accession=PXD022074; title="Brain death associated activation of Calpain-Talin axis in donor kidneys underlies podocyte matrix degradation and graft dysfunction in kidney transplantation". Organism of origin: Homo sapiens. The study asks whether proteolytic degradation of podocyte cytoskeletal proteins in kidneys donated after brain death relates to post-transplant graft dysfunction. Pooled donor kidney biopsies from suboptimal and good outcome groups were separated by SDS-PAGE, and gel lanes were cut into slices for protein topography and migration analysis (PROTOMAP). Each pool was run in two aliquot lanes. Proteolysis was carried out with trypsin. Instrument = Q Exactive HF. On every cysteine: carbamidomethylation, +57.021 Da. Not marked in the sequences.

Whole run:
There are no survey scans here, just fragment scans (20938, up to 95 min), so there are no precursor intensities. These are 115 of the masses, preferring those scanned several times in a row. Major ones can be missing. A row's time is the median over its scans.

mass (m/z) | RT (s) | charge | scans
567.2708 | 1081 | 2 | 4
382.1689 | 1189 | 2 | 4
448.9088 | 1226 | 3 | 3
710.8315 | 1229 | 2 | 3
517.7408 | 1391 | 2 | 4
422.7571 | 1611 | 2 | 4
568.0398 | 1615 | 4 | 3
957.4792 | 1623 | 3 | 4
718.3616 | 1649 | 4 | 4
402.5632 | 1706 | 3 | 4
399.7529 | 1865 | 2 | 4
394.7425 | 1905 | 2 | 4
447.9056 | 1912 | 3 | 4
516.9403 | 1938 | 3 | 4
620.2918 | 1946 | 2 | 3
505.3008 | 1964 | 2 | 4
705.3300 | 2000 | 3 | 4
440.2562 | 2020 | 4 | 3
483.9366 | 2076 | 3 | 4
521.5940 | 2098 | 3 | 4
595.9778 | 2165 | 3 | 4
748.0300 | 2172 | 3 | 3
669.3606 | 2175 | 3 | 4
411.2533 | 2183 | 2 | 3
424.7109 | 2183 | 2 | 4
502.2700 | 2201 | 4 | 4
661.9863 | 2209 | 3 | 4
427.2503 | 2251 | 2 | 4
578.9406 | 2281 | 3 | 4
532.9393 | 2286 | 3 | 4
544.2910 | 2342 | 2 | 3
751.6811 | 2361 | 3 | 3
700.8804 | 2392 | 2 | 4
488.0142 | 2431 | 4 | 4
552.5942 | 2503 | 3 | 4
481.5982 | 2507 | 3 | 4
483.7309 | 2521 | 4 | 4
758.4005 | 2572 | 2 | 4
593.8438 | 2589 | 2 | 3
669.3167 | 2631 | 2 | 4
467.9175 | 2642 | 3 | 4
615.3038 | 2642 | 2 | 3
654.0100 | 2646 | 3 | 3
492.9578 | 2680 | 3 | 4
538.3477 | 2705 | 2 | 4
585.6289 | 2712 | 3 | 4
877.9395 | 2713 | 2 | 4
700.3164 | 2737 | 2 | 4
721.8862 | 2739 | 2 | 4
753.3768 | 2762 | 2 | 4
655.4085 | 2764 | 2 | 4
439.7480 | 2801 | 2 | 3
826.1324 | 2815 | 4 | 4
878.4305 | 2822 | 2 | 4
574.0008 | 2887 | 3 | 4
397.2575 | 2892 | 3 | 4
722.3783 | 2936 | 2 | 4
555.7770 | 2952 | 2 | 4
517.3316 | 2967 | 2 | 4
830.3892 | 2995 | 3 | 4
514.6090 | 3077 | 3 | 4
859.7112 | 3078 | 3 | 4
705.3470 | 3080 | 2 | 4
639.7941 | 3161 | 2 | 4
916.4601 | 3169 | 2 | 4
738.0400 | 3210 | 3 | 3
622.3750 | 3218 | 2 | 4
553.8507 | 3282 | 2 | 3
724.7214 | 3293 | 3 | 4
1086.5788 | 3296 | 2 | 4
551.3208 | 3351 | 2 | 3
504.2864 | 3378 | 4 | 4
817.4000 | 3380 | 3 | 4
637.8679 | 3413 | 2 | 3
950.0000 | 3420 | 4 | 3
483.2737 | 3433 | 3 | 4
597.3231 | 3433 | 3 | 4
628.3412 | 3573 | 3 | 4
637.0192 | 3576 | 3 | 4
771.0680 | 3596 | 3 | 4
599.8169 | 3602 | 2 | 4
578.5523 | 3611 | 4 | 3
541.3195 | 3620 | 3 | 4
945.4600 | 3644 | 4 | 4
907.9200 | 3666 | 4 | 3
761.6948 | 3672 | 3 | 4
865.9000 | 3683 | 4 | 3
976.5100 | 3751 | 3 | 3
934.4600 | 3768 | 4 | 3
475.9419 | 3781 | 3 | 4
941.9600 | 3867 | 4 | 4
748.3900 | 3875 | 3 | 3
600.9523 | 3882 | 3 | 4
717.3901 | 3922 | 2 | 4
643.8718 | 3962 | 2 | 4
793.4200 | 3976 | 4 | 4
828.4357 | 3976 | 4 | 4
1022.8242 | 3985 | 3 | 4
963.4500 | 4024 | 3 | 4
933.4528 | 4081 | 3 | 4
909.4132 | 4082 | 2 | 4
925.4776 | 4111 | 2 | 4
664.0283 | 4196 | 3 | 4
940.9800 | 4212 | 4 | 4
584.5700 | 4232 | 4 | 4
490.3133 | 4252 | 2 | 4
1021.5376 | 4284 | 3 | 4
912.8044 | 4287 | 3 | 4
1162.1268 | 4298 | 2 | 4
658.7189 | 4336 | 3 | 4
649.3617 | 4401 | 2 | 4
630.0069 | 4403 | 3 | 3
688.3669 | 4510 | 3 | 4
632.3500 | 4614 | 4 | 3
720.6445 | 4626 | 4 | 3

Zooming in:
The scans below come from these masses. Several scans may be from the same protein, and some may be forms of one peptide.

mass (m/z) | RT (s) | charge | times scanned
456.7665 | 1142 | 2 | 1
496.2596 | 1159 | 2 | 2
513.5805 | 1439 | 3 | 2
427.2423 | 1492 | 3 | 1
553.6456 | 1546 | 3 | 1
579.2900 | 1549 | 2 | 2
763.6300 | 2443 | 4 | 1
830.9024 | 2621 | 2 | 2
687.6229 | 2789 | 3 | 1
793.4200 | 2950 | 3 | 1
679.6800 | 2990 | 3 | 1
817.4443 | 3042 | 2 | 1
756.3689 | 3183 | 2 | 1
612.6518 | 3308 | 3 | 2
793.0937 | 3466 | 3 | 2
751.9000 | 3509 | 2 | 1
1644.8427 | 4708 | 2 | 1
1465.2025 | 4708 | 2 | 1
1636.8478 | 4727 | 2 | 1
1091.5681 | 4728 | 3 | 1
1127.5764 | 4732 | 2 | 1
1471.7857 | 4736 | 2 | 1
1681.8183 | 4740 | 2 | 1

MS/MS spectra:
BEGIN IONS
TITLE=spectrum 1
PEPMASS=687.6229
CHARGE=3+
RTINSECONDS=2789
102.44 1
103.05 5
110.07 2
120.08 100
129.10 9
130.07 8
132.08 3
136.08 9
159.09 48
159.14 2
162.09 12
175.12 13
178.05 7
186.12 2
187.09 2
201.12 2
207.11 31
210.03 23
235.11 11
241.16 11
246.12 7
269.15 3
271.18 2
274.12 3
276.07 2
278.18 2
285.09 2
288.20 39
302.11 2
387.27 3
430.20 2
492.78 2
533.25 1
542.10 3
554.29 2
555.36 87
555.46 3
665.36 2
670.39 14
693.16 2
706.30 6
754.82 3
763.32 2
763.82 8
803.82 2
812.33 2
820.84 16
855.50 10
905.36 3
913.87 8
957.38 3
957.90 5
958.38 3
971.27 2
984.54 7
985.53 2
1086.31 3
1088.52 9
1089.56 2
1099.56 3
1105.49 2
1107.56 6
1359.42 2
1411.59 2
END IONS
Best match: no peptide assigned

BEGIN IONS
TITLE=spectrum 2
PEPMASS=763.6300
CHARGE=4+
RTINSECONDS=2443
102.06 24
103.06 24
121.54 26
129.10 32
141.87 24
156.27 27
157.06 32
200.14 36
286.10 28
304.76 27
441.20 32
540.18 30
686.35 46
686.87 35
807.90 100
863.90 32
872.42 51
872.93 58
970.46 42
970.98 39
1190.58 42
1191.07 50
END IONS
Best match: unidentified

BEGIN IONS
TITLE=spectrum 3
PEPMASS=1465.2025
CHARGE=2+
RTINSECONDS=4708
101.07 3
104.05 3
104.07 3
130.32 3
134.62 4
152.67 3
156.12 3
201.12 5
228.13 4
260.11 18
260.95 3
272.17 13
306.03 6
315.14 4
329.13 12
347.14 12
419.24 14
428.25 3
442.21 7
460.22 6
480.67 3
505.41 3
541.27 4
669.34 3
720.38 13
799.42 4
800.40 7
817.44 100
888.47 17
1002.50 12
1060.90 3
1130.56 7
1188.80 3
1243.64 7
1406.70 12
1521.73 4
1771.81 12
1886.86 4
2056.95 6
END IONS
Best match: MQSLVQWGLDSYDYLQNAPPGFFPR
Est. probability: 0.99
From: MICOS complex subunit MIC26 (APOO, Q9BUR5)
Assignments: 272.17 -> y2, 419.24 -> y3, 720.38 -> y6, 817.44 -> y7, 888.47 -> y8, 1002.50 -> y9, 1130.56 -> y10, 1243.64 -> y11, 1406.70 -> y12, 1521.73 -> y13, 1771.81 -> y15, 1886.86 -> y16, 2056.95 -> y18, 260.11 -> b2, 347.14 -> b3, 460.22 -> b4, 800.40 -> y7-NH3, 329.13 -> b3-H2O, 442.21 -> b4-H2O, 541.27 -> b5-H2O, 669.34 -> b6-H2O, 201.12 -> int SL, 228.13 -> int VQ, 315.14 -> int QW, 428.25 -> int QSLV, 101.07 -> immonium Q, 104.05 -> immonium M

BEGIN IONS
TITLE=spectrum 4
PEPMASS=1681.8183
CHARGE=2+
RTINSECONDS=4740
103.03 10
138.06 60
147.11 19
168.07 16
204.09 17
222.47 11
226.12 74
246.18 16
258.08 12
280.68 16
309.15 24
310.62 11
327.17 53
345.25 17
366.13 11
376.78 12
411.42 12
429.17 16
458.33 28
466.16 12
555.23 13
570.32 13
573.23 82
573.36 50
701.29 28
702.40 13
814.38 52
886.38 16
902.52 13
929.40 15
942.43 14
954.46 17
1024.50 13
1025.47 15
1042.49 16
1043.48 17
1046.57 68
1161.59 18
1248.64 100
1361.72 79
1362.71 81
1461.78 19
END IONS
Best match: DLPQTMDQIQDQFNDLVISDGSSLEDLVVK
Est. probability: 0.90
From: Polyadenylate-binding protein-interacting protein 2 (PAIP2, Q9BPZ3)
Assignments: 147.11 -> y1, 246.18 -> y2, 345.25 -> y3, 458.33 -> y4, 573.36 -> y5, 702.40 -> y6, 902.52 -> y8, 1046.57 -> y10, 1161.59 -> y11, 1248.64 -> y12, 1361.72 -> y13, 929.40 -> b8, 1042.49 -> b9, 1024.50 -> b9-H2O, 1025.47 -> b9-NH3, 226.12 -> int PQ, 309.15 -> int PQT-H2O, 327.17 -> int PQT, 573.23 -> int PQTMD, 701.29 -> int PQTMDQ, 1043.48 -> b9 isotope, 1362.71 -> y13 isotope

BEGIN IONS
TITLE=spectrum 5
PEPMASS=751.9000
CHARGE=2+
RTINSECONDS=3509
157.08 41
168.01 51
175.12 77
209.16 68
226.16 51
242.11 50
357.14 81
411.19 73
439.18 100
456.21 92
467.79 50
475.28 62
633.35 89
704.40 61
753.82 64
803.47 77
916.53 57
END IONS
Best match: (+26.02)-QSDVMIVAGTLTNK
Est. probability: 0.90
From: NADH dehydrogenase [ubiquinone] iron-sulfur protein 7, mitochondrial (NDUFS7, O75251)
Assignments: 475.28 -> y4, 633.35 -> y6, 704.40 -> y7, 803.47 -> y8, 916.53 -> y9, 242.11 -> b2, 357.14 -> b3, 456.21 -> b4, 439.18 -> b4-NH3

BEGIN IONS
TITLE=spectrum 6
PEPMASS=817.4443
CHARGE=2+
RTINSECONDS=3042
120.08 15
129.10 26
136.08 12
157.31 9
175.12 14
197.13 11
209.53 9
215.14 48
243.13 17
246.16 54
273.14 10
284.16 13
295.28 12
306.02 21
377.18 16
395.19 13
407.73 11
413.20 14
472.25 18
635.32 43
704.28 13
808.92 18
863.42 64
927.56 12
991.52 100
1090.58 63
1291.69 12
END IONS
Best match: ELTSLVKEVYPEAR
Est. probability: 0.99
From: Histone deacetylase complex subunit SAP18 (SAP18, O00422)
Assignments: 175.12 -> y1, 246.16 -> y2, 472.25 -> y4, 635.32 -> y5, 863.42 -> y7, 991.52 -> y8, 1090.58 -> y9, 243.13 -> b2, 413.20 -> b4-H2O, 215.14 -> a2, 808.92 -> p-NH3++, 136.08 -> immonium Y

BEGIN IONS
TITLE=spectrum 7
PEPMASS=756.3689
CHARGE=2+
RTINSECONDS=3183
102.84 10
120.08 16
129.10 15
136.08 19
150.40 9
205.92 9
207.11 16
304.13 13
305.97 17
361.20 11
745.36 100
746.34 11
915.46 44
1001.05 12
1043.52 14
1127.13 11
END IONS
Best match: YASFQGIPSAEWR
Est. probability: 0.90
From: LHFPL tetraspan subfamily member 6 protein (LHFPL6, Q9Y693)
Assignments: 361.20 -> y2, 745.36 -> y6, 915.46 -> y8, 1043.52 -> y9, 304.13 -> b3-H2O, 207.11 -> a2, 120.08 -> immonium F, 136.08 -> immonium Y

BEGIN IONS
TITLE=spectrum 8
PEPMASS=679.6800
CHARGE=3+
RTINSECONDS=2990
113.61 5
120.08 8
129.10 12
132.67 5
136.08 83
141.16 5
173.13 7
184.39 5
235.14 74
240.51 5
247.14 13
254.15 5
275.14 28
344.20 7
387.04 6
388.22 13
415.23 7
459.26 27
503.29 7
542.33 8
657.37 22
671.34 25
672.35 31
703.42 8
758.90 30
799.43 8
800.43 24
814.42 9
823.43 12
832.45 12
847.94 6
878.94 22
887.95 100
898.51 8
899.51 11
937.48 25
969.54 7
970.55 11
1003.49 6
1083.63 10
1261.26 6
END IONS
Best match: YVEEARSQLEESISQLR
Est. probability: 0.90
From: MICOS complex subunit MIC26 (APOO, Q9BUR5)
Assignments: 503.29 -> y4, 703.42 -> y6, 832.45 -> y7, 758.90 -> y13++, 823.43 -> y14++, 887.95 -> y15++, 937.48 -> y16++, 814.42 -> y14-H2O++, 878.94 -> y15-H2O++, 235.14 -> a2, 136.08 -> immonium Y

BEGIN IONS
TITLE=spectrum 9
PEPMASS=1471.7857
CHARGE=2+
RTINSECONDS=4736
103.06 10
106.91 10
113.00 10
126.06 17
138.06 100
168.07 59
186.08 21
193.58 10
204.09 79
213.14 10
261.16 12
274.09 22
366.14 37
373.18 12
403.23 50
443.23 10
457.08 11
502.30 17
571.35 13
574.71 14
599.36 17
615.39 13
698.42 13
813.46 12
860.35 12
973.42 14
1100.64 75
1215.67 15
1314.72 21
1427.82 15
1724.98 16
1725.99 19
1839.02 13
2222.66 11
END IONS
Best match: AM(+15.99)EGTIDGSLINPTVIVDPFQILVAANK
Est. probability: 0.90
From: EKC/KEOPS complex subunit TPRKB (TPRKB, Q9Y3C4)
Assignments: 261.16 -> y2, 403.23 -> y4, 502.30 -> y5, 615.39 -> y6, 1100.64 -> y10, 1215.67 -> y11, 1314.72 -> y12, 1427.82 -> y13, 1724.98 -> y16, 1839.02 -> y17, 860.35 -> b9-H2O, 973.42 -> b10-H2O, 373.18 -> int PFQ, 599.36 -> int PFQIL, 698.42 -> int PFQILV, 1725.99 -> y16 isotope

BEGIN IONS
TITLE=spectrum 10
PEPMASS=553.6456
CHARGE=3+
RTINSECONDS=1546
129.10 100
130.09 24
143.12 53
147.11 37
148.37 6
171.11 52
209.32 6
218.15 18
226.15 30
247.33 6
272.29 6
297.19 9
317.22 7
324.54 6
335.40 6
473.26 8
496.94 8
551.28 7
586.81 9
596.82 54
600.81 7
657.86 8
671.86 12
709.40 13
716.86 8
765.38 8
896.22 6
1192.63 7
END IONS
Best match: AVAPKPSSRGEYVVAK
Est. probability: 0.90
From: NADH dehydrogenase [ubiquinone] iron-sulfur protein 7, mitochondrial (NDUFS7, O75251)
Assignments: 147.11 -> y1, 218.15 -> y2, 317.22 -> y3, 1192.63 -> y11, 596.82 -> y11++, 709.40 -> y13++, 473.26 -> y13+++, 496.94 -> y14+++, 171.11 -> b2, 671.86 -> b13++, 129.10 -> y1-H2O, 130.09 -> y1-NH3, 143.12 -> a2, 226.15 -> int PK, 297.19 -> int APK

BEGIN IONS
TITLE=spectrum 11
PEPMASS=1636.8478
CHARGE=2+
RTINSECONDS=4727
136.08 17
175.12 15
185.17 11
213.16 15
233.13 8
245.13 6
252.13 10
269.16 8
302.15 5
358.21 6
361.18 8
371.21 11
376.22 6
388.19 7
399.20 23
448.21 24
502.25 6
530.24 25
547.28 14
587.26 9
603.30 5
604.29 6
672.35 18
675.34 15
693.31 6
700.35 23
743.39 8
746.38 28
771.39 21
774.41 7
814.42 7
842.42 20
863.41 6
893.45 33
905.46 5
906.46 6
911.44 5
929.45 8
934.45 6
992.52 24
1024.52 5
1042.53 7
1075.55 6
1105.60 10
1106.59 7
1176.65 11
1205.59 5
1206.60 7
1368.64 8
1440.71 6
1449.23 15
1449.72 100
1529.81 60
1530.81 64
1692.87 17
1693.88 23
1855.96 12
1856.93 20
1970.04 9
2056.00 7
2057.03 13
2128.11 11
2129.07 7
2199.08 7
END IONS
Best match: LVYPPGFMGLAASLYYPQQAIVFAQVSGER
Est. probability: 0.99
From: MICOS complex subunit MIC26 (APOO, Q9BUR5)
Assignments: 175.12 -> y1, 361.18 -> y3, 448.21 -> y4, 547.28 -> y5, 675.34 -> y6, 746.38 -> y7, 893.45 -> y8, 992.52 -> y9, 1105.60 -> y10, 1176.65 -> y11, 1529.81 -> y14, 1692.87 -> y15, 1449.23 -> y27++, 213.16 -> b2, 376.22 -> b3, 774.41 -> b7, 905.46 -> b8, 1075.55 -> b10, 1440.71 -> y27-NH3++, 358.21 -> b3-H2O, 185.17 -> a2, 252.13 -> int PPG, 302.15 -> int PGF, 399.20 -> int PPGF, 530.24 -> int PPGFM, 587.26 -> int PPGFMG, 603.30 -> int PGFMGL, 136.08 -> immonium Y, 906.46 -> b8 isotope, 1530.81 -> y14 isotope, 1693.88 -> y15 isotope

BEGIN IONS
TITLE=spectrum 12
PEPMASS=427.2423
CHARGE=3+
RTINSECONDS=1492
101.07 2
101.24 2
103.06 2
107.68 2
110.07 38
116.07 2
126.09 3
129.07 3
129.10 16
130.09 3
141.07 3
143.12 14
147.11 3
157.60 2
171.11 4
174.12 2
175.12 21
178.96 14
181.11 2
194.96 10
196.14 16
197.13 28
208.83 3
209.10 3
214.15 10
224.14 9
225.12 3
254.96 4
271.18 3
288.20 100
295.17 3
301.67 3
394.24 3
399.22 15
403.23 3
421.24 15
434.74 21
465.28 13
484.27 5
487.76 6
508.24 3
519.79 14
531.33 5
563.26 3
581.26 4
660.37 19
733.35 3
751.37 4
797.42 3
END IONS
Best match: QLAVAHEKDIR
Est. probability: 0.99
From: Electron transfer flavoprotein-ubiquinone oxidoreductase, mitochondrial (ETFDH, Q16134)
Assignments: 175.12 -> y1, 288.20 -> y2, 403.23 -> y3, 531.33 -> y4, 660.37 -> y5, 797.42 -> y6, 399.22 -> y6++, 434.74 -> y7++, 484.27 -> y8++, 519.79 -> y9++, 271.18 -> y2-NH3, 224.14 -> b2-H2O, 225.12 -> b2-NH3, 295.17 -> b3-H2O, 394.24 -> b4-H2O, 465.28 -> b5-H2O, 301.67 -> b6-H2O++, 487.76 -> b9-H2O++, 101.07 -> a1, 214.15 -> a2, 421.24 -> p-H2O+++, 143.12 -> int AV-CO, 171.11 -> int AV, 181.11 -> int AH-CO, 209.10 -> int AH, 110.07 -> immonium H

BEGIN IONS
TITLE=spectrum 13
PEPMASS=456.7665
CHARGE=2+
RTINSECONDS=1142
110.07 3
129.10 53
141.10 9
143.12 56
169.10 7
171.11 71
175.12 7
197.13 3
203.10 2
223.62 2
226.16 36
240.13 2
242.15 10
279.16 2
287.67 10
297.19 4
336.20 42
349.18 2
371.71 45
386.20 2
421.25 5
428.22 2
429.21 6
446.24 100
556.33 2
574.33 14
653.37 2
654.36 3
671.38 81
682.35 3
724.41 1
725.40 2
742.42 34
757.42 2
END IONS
Against scan 10, this peptide measures about 746.40 Da lighter. Shared peaks include that scan's b2. Shifted by that mass, divided by the ion's charge: scan 10's y11 to 446.24 (y4 here), y11++ to 223.62 (y4++ here), y13++ to 336.20 (y6++ here).
Best match: AVAPKPSSR
Est. probability: 0.99
From: NADH dehydrogenase [ubiquinone] iron-sulfur protein 7, mitochondrial (NDUFS7, O75251)
Assignments: 175.12 -> y1, 349.18 -> y3, 446.24 -> y4, 223.62 -> y4++, 574.33 -> y5, 287.67 -> y5++, 671.38 -> y6, 336.20 -> y6++, 742.42 -> y7, 371.71 -> y7++, 421.25 -> y8++, 171.11 -> b2, 242.15 -> b3, 428.22 -> y4-H2O, 429.21 -> y4-NH3, 279.16 -> y5-NH3++, 653.37 -> y6-H2O, 654.36 -> y6-NH3, 724.41 -> y7-H2O, 725.40 -> y7-NH3, 143.12 -> a2, 141.10 -> int AP-CO, 169.10 -> int AP, 226.16 -> int PK, 297.19 -> int APK

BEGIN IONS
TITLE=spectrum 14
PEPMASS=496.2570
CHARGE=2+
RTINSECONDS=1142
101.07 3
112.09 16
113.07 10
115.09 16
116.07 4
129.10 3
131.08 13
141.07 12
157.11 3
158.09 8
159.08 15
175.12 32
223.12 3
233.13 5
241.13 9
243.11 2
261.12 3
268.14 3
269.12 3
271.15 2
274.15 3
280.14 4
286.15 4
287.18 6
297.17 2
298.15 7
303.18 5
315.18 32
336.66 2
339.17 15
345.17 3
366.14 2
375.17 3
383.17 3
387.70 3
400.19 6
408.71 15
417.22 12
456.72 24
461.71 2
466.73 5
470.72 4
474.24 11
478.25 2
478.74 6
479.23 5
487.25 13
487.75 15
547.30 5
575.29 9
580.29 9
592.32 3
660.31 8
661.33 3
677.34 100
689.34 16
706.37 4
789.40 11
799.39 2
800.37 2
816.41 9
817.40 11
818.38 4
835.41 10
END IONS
Best match: GTRPYNQR
Est. probability: 0.99
From: Plasmolipin (PLLP, Q9Y342)
Assignments: 175.12 -> y1, 303.18 -> y2, 417.22 -> y3, 580.29 -> y4, 677.34 -> y5, 339.17 -> y5++, 159.08 -> b2, 315.18 -> b3, 575.29 -> b5, 689.34 -> b6, 345.17 -> b6++, 817.40 -> b7, 157.11 -> y1-H2O, 158.09 -> y1-NH3, 286.15 -> y2-NH3, 400.19 -> y3-NH3, 660.31 -> y5-NH3, 816.41 -> y6-NH3, 408.71 -> y6-NH3++, 141.07 -> b2-H2O, 297.17 -> b3-H2O, 298.15 -> b3-NH3, 336.66 -> b6-NH3++, 799.39 -> b7-H2O, 800.37 -> b7-NH3, 131.08 -> a2, 287.18 -> a3, 547.30 -> a5, 789.40 -> a7, 487.25 -> p-H2O++, 487.75 -> p-NH3++, 233.13 -> int PY-CO, 243.11 -> int NQ, 261.12 -> int PY, 375.17 -> int PYN, 101.07 -> immonium Q, 112.09 -> immonium R-NH3

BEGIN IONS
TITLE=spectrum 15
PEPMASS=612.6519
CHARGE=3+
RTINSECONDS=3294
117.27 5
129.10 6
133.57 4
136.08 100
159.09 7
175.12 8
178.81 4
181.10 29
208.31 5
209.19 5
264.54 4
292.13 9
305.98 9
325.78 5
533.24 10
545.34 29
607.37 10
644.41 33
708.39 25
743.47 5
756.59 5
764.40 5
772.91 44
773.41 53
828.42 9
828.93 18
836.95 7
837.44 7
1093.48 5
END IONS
Best match: YQESDRQWVVGLLSR
Est. probability: 0.99
From: N-acetyltransferase 8 (NAT8, Q9UHE5)
Assignments: 175.12 -> y1, 545.34 -> y5, 644.41 -> y6, 743.47 -> y7, 607.37 -> y10++, 708.39 -> y12++, 772.91 -> y13++, 836.95 -> y14++, 292.13 -> b2, 1093.48 -> b8, 764.40 -> y13-NH3++, 828.42 -> y14-NH3++, 136.08 -> immonium Y, 159.09 -> immonium W, 773.41 -> y13++ isotope, 828.93 -> y14-NH3++ isotope

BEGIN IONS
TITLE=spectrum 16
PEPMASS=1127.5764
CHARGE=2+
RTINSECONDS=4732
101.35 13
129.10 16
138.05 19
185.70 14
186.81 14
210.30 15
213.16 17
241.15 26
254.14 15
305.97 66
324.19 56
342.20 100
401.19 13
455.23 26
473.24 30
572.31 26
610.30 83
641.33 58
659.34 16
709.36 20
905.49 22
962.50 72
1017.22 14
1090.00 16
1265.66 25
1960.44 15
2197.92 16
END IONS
Best match: (+26.02)-TLTMVSLGCGFVGPVVGGWYK
Est. probability: 0.90
From: Mitochondrial inner membrane protein Mpv17 (MPV17, P39210)
Assignments: 610.30 -> y5, 709.36 -> y6, 905.49 -> y8, 962.50 -> y9, 1265.66 -> y12, 241.15 -> b2, 342.20 -> b3, 473.24 -> b4, 572.31 -> b5, 659.34 -> b6, 129.10 -> y1-H2O, 324.19 -> b3-H2O, 455.23 -> b4-H2O, 641.33 -> b6-H2O, 213.16 -> a2

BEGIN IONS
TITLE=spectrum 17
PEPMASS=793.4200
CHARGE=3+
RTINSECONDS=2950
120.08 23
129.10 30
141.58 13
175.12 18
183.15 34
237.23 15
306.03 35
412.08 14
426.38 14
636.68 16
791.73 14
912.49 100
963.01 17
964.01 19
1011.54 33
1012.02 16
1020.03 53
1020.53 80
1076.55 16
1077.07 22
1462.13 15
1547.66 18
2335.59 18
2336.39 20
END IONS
Best match: GAPLN(+0.98)TPVTEDRFGILTEKYR
Est. probability: 0.60
Competing matches: GAPLNTPVTEDRFGILTEKYR via the M+1 peak (confidence 0.30)
A deamidated peptide is hard to tell from a heavier isotope of the unmodified one.
From: Electron transfer flavoprotein-ubiquinone oxidoreductase, mitochondrial (ETFDH, Q16134)
Assignments, assuming the first: 175.12 -> y1, 912.49 -> y15++, 963.01 -> y16++, 1020.53 -> y17++, 1077.07 -> y18++, 120.08 -> immonium F

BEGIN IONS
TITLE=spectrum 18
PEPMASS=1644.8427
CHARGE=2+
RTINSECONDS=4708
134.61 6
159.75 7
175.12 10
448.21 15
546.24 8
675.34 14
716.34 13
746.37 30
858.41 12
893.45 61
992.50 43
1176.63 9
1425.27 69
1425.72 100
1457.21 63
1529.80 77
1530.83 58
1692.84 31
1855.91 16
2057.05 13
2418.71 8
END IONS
Compared with scan 11, this peptide measures about 15.99 Da heavier. Shared peaks include scan 11's y4, y6, y7, y8, y9, y11, y14 and y15. Shifted by that mass, divided by the ion's charge: scan 11's y27++ to 1457.21.
Best match: LVYPPGFM(+15.99)GLAASLYYPQQAIVFAQVSGER
Est. probability: 0.90
From: MICOS complex subunit MIC26 (APOO, Q9BUR5)
Assignments: 175.12 -> y1, 448.21 -> y4, 675.34 -> y6, 746.37 -> y7, 893.45 -> y8, 992.50 -> y9, 1176.63 -> y11, 1529.80 -> y14, 1692.84 -> y15, 1855.91 -> y16, 1457.21 -> y27++, 546.24 -> int PPGFM(+15.99)

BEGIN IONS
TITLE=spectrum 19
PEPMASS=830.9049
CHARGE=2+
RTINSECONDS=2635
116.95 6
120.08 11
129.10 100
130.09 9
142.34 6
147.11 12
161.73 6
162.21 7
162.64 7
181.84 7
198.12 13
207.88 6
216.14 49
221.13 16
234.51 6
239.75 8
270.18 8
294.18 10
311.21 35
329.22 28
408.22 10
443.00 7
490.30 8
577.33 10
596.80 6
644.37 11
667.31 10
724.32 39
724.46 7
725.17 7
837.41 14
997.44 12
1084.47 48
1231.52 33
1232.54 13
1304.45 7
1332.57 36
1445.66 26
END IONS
Best match: SKLTFSCLGGSDNFK
Est. probability: 0.99
From: Prostaglandin E synthase 3 (PTGES3, Q15185)
Assignments: 147.11 -> y1, 294.18 -> y2, 408.22 -> y3, 667.31 -> y6, 724.32 -> y7, 837.41 -> y8, 997.44 -> y9, 1084.47 -> y10, 1231.52 -> y11, 1332.57 -> y12, 1445.66 -> y13, 216.14 -> b2, 329.22 -> b3, 577.33 -> b5, 129.10 -> y1-H2O, 130.09 -> y1-NH3, 198.12 -> b2-H2O, 311.21 -> b3-H2O, 490.30 -> int KLTF, 120.08 -> immonium F

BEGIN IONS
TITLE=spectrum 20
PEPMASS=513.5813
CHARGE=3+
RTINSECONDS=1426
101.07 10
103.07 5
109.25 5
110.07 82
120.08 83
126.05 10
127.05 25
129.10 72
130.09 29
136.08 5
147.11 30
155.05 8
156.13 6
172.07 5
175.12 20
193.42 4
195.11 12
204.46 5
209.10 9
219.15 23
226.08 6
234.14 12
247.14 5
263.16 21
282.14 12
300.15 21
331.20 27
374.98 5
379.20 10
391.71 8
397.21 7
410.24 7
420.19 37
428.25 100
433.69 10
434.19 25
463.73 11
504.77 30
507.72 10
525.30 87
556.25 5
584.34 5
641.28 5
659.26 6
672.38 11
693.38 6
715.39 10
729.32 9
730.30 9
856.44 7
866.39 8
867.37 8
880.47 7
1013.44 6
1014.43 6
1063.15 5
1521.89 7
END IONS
Best match: GNQ(+0.98)DKDAHFPPPSK
Est. probability: 0.80
Competing matches: GN(+0.98)QDKDAHFPPPSK (confidence 0.15)
The site of the modification is ambiguous.
From: OCIA domain-containing protein 2 (OCIAD2, Q56VL3)
Assignments, assuming the first: 147.11 -> y1, 234.14 -> y2, 331.20 -> y3, 428.25 -> y4, 525.30 -> y5, 263.16 -> y5++, 672.38 -> y6, 880.47 -> y8, 172.07 -> b2, 659.26 -> b6, 730.30 -> b7, 867.37 -> b8, 434.19 -> b8++, 1014.43 -> b9, 507.72 -> b9++, 556.25 -> b10++, 129.10 -> y1-H2O, 130.09 -> y1-NH3, 410.24 -> y4-H2O, 155.05 -> b2-NH3, 195.11 -> int PP, 209.10 -> int AH, 282.14 -> int PPS, 110.07 -> immonium H, 120.08 -> immonium F

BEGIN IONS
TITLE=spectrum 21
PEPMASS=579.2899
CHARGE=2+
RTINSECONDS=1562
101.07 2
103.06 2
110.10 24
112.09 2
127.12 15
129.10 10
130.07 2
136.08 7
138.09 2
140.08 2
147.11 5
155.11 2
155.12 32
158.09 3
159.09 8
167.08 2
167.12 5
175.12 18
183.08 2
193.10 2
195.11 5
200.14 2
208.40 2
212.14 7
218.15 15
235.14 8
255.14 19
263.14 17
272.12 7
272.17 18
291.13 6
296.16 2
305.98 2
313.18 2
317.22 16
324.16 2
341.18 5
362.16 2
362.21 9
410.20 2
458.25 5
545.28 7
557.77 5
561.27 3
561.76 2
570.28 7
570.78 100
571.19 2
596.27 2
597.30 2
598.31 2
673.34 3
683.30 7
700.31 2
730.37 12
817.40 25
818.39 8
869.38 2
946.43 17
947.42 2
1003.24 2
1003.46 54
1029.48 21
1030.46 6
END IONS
Best match: (+26.02)-KGESGQSWPR
Est. probability: 0.90
From: Prostaglandin E synthase 3 (PTGES3, Q15185)
Assignments: 175.12 -> y1, 272.17 -> y2, 458.25 -> y3, 545.28 -> y4, 673.34 -> y5, 730.37 -> y6, 817.40 -> y7, 946.43 -> y8, 1003.46 -> y9, 155.12 -> b1, 212.14 -> b2, 341.18 -> b3, 700.31 -> b7, 158.09 -> y1-NH3, 255.14 -> y2-NH3, 195.11 -> b2-NH3, 324.16 -> b3-NH3, 410.20 -> b4-H2O, 596.27 -> b6-NH3, 683.30 -> b7-NH3, 869.38 -> b8-NH3, 127.12 -> a1, 313.18 -> a3, 570.28 -> p-H2O++, 570.78 -> p-NH3++, 101.07 -> immonium Q, 112.09 -> immonium R-NH3, 159.09 -> immonium W

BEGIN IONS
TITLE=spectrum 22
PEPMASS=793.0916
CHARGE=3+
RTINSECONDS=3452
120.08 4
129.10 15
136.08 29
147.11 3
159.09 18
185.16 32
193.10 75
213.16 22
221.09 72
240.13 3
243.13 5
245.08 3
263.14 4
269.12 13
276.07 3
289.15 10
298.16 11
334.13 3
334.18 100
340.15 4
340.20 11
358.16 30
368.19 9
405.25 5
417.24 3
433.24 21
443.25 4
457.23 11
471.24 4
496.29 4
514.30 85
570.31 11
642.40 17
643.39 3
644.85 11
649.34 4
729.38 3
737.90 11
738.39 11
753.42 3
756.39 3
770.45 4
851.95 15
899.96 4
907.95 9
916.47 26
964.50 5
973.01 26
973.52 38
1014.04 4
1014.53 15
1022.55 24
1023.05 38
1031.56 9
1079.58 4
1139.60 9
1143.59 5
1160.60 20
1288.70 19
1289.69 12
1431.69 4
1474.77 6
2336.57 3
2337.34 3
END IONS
Best match: GYIVIEDLWKENFQKPGNVK
Est. probability: 0.99
From: MICOS complex subunit MIC26 (APOO, Q9BUR5)
Assignments: 147.11 -> y1, 417.24 -> y4, 514.30 -> y5, 642.40 -> y6, 770.45 -> y7, 1031.56 -> y9, 1160.60 -> y10, 1288.70 -> y11, 644.85 -> y11++, 1474.77 -> y12, 737.90 -> y12++, 851.95 -> y14++, 916.47 -> y15++, 973.01 -> y16++, 1022.55 -> y17++, 221.09 -> b2, 334.18 -> b3, 433.24 -> b4, 129.10 -> y1-H2O, 753.42 -> y7-NH3, 1014.53 -> y9-NH3, 1143.59 -> y10-NH3, 729.38 -> y12-NH3++, 907.95 -> y15-NH3++, 964.50 -> y16-NH3++, 1014.04 -> y17-NH3++, 193.10 -> a2, 405.25 -> a4, 185.16 -> int IV-CO, 213.16 -> int IV, 243.13 -> int IE, 245.08 -> int ED, 269.12 -> int PGN, 358.16 -> int IED, 368.19 -> int PGNV, 457.23 -> int VIED, 471.24 -> int IEDL, 120.08 -> immonium F, 136.08 -> immonium Y, 159.09 -> immonium W, 738.39 -> y12++ isotope, 973.52 -> y16++ isotope, 1023.05 -> y17++ isotope

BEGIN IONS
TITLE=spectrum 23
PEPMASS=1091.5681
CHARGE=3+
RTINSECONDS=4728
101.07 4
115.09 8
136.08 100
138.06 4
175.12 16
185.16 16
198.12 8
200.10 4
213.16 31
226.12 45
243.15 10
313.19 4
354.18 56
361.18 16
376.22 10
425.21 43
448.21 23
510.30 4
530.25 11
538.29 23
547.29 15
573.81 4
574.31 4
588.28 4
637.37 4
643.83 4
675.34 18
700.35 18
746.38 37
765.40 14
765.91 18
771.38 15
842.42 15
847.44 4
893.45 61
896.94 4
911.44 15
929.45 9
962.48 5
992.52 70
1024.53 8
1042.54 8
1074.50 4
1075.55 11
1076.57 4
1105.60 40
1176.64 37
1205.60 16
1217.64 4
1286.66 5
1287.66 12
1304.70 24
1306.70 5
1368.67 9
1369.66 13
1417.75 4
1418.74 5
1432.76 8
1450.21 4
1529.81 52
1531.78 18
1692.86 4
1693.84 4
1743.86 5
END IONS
The same neutral mass as scan 11, at another charge and at about the same time. Shared peaks include that scan's y6, y7, y8, y9, y10, y11, y14 and y15.
Best match: LVYPPGFMGLAASLYYPQQAIVFAQVSGER
Est. probability: 0.99
From: MICOS complex subunit MIC26 (APOO, Q9BUR5)
Assignments: 175.12 -> y1, 361.18 -> y3, 448.21 -> y4, 547.29 -> y5, 675.34 -> y6, 746.38 -> y7, 893.45 -> y8, 992.52 -> y9, 1105.60 -> y10, 1176.64 -> y11, 1432.76 -> y13, 1529.81 -> y14, 765.40 -> y14++, 1692.86 -> y15, 213.16 -> b2, 376.22 -> b3, 962.48 -> b9, 1217.64 -> b12, 1417.75 -> b14, 1743.86 -> b16, 1287.66 -> y12-NH3, 1286.66 -> b13-H2O, 185.16 -> a2, 198.12 -> int PQ-CO, 200.10 -> int QA, 226.12 -> int PQ, 313.19 -> int QAI, 354.18 -> int PQQ, 425.21 -> int PQQA, 530.25 -> int PPGFM, 637.37 -> int PQQAIV, 101.07 -> immonium Q, 136.08 -> immonium Y, 1418.74 -> b14 isotope

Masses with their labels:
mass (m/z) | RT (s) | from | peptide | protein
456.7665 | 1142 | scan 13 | AVAPKPSSR | NDUFS7
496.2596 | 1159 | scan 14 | GTRPYNQR | PLLP
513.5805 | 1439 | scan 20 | GNQ(+0.98)DKDAHFPPPSK (site uncertain) | OCIAD2
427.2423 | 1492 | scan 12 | QLAVAHEKDIR | ETFDH
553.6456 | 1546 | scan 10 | AVAPKPSSRGEYVVAK | NDUFS7
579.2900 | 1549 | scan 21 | (+26.02)-KGESGQSWPR | PTGES3
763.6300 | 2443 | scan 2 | unknown | -
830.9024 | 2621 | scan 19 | SKLTFSCLGGSDNFK | PTGES3
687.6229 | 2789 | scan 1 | unknown | -
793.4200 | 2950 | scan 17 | GAPLN(+0.98)TPVTEDRFGILTEKYR (uncertain) | ETFDH
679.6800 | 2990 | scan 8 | YVEEARSQLEESISQLR | APOO
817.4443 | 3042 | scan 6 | ELTSLVKEVYPEAR | SAP18
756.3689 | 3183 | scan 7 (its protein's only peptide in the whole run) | YASFQGIPSAEWR | LHFPL6 (rests on one peptide)
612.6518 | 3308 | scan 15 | YQESDRQWVVGLLSR | NAT8
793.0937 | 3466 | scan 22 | GYIVIEDLWKENFQKPGNVK | APOO
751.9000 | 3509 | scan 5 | (+26.02)-QSDVMIVAGTLTNK | NDUFS7
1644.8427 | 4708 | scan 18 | LVYPPGFM(+15.99)GLAASLYYPQQAIVFAQVSGER | APOO
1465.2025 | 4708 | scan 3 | MQSLVQWGLDSYDYLQNAPPGFFPR | APOO
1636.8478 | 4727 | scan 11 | LVYPPGFMGLAASLYYPQQAIVFAQVSGER | APOO
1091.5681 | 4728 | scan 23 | LVYPPGFMGLAASLYYPQQAIVFAQVSGER | APOO
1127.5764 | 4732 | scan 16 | (+26.02)-TLTMVSLGCGFVGPVVGGWYK | MPV17
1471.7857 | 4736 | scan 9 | AM(+15.99)EGTIDGSLINPTVIVDPFQILVAANK | TPRKB
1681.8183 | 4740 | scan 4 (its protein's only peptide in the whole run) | DLPQTMDQIQDQFNDLVISDGSSLEDLVVK | PAIP2 (rests on one peptide)

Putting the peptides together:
- Scans 3, 8, 11, 18, 22 and 23: 4 peptides of MICOS complex subunit MIC26 (APOO, Q9BUR5). These scans cover residues 52-68, 89-113, 136-165 and 173-192 of its 198 residues.
- Scans 5, 10 and 13: 3 peptides of NADH dehydrogenase [ubiquinone] iron-sulfur protein 7, mitochondrial (NDUFS7, O75251). These scans cover residues 51-66 and 116-129 of its 213 residues.
- Scans 12 and 17: 2 peptides of Electron transfer flavoprotein-ubiquinone oxidoreductase, mitochondrial (ETFDH, Q16134). These scans cover residues 89-99 and 135-155 of its 617 residues.
- Scans 19 and 21: 2 peptides of Prostaglandin E synthase 3 (PTGES3, Q15185). These scans cover residues 34-48 and 79-88 of its 160 residues.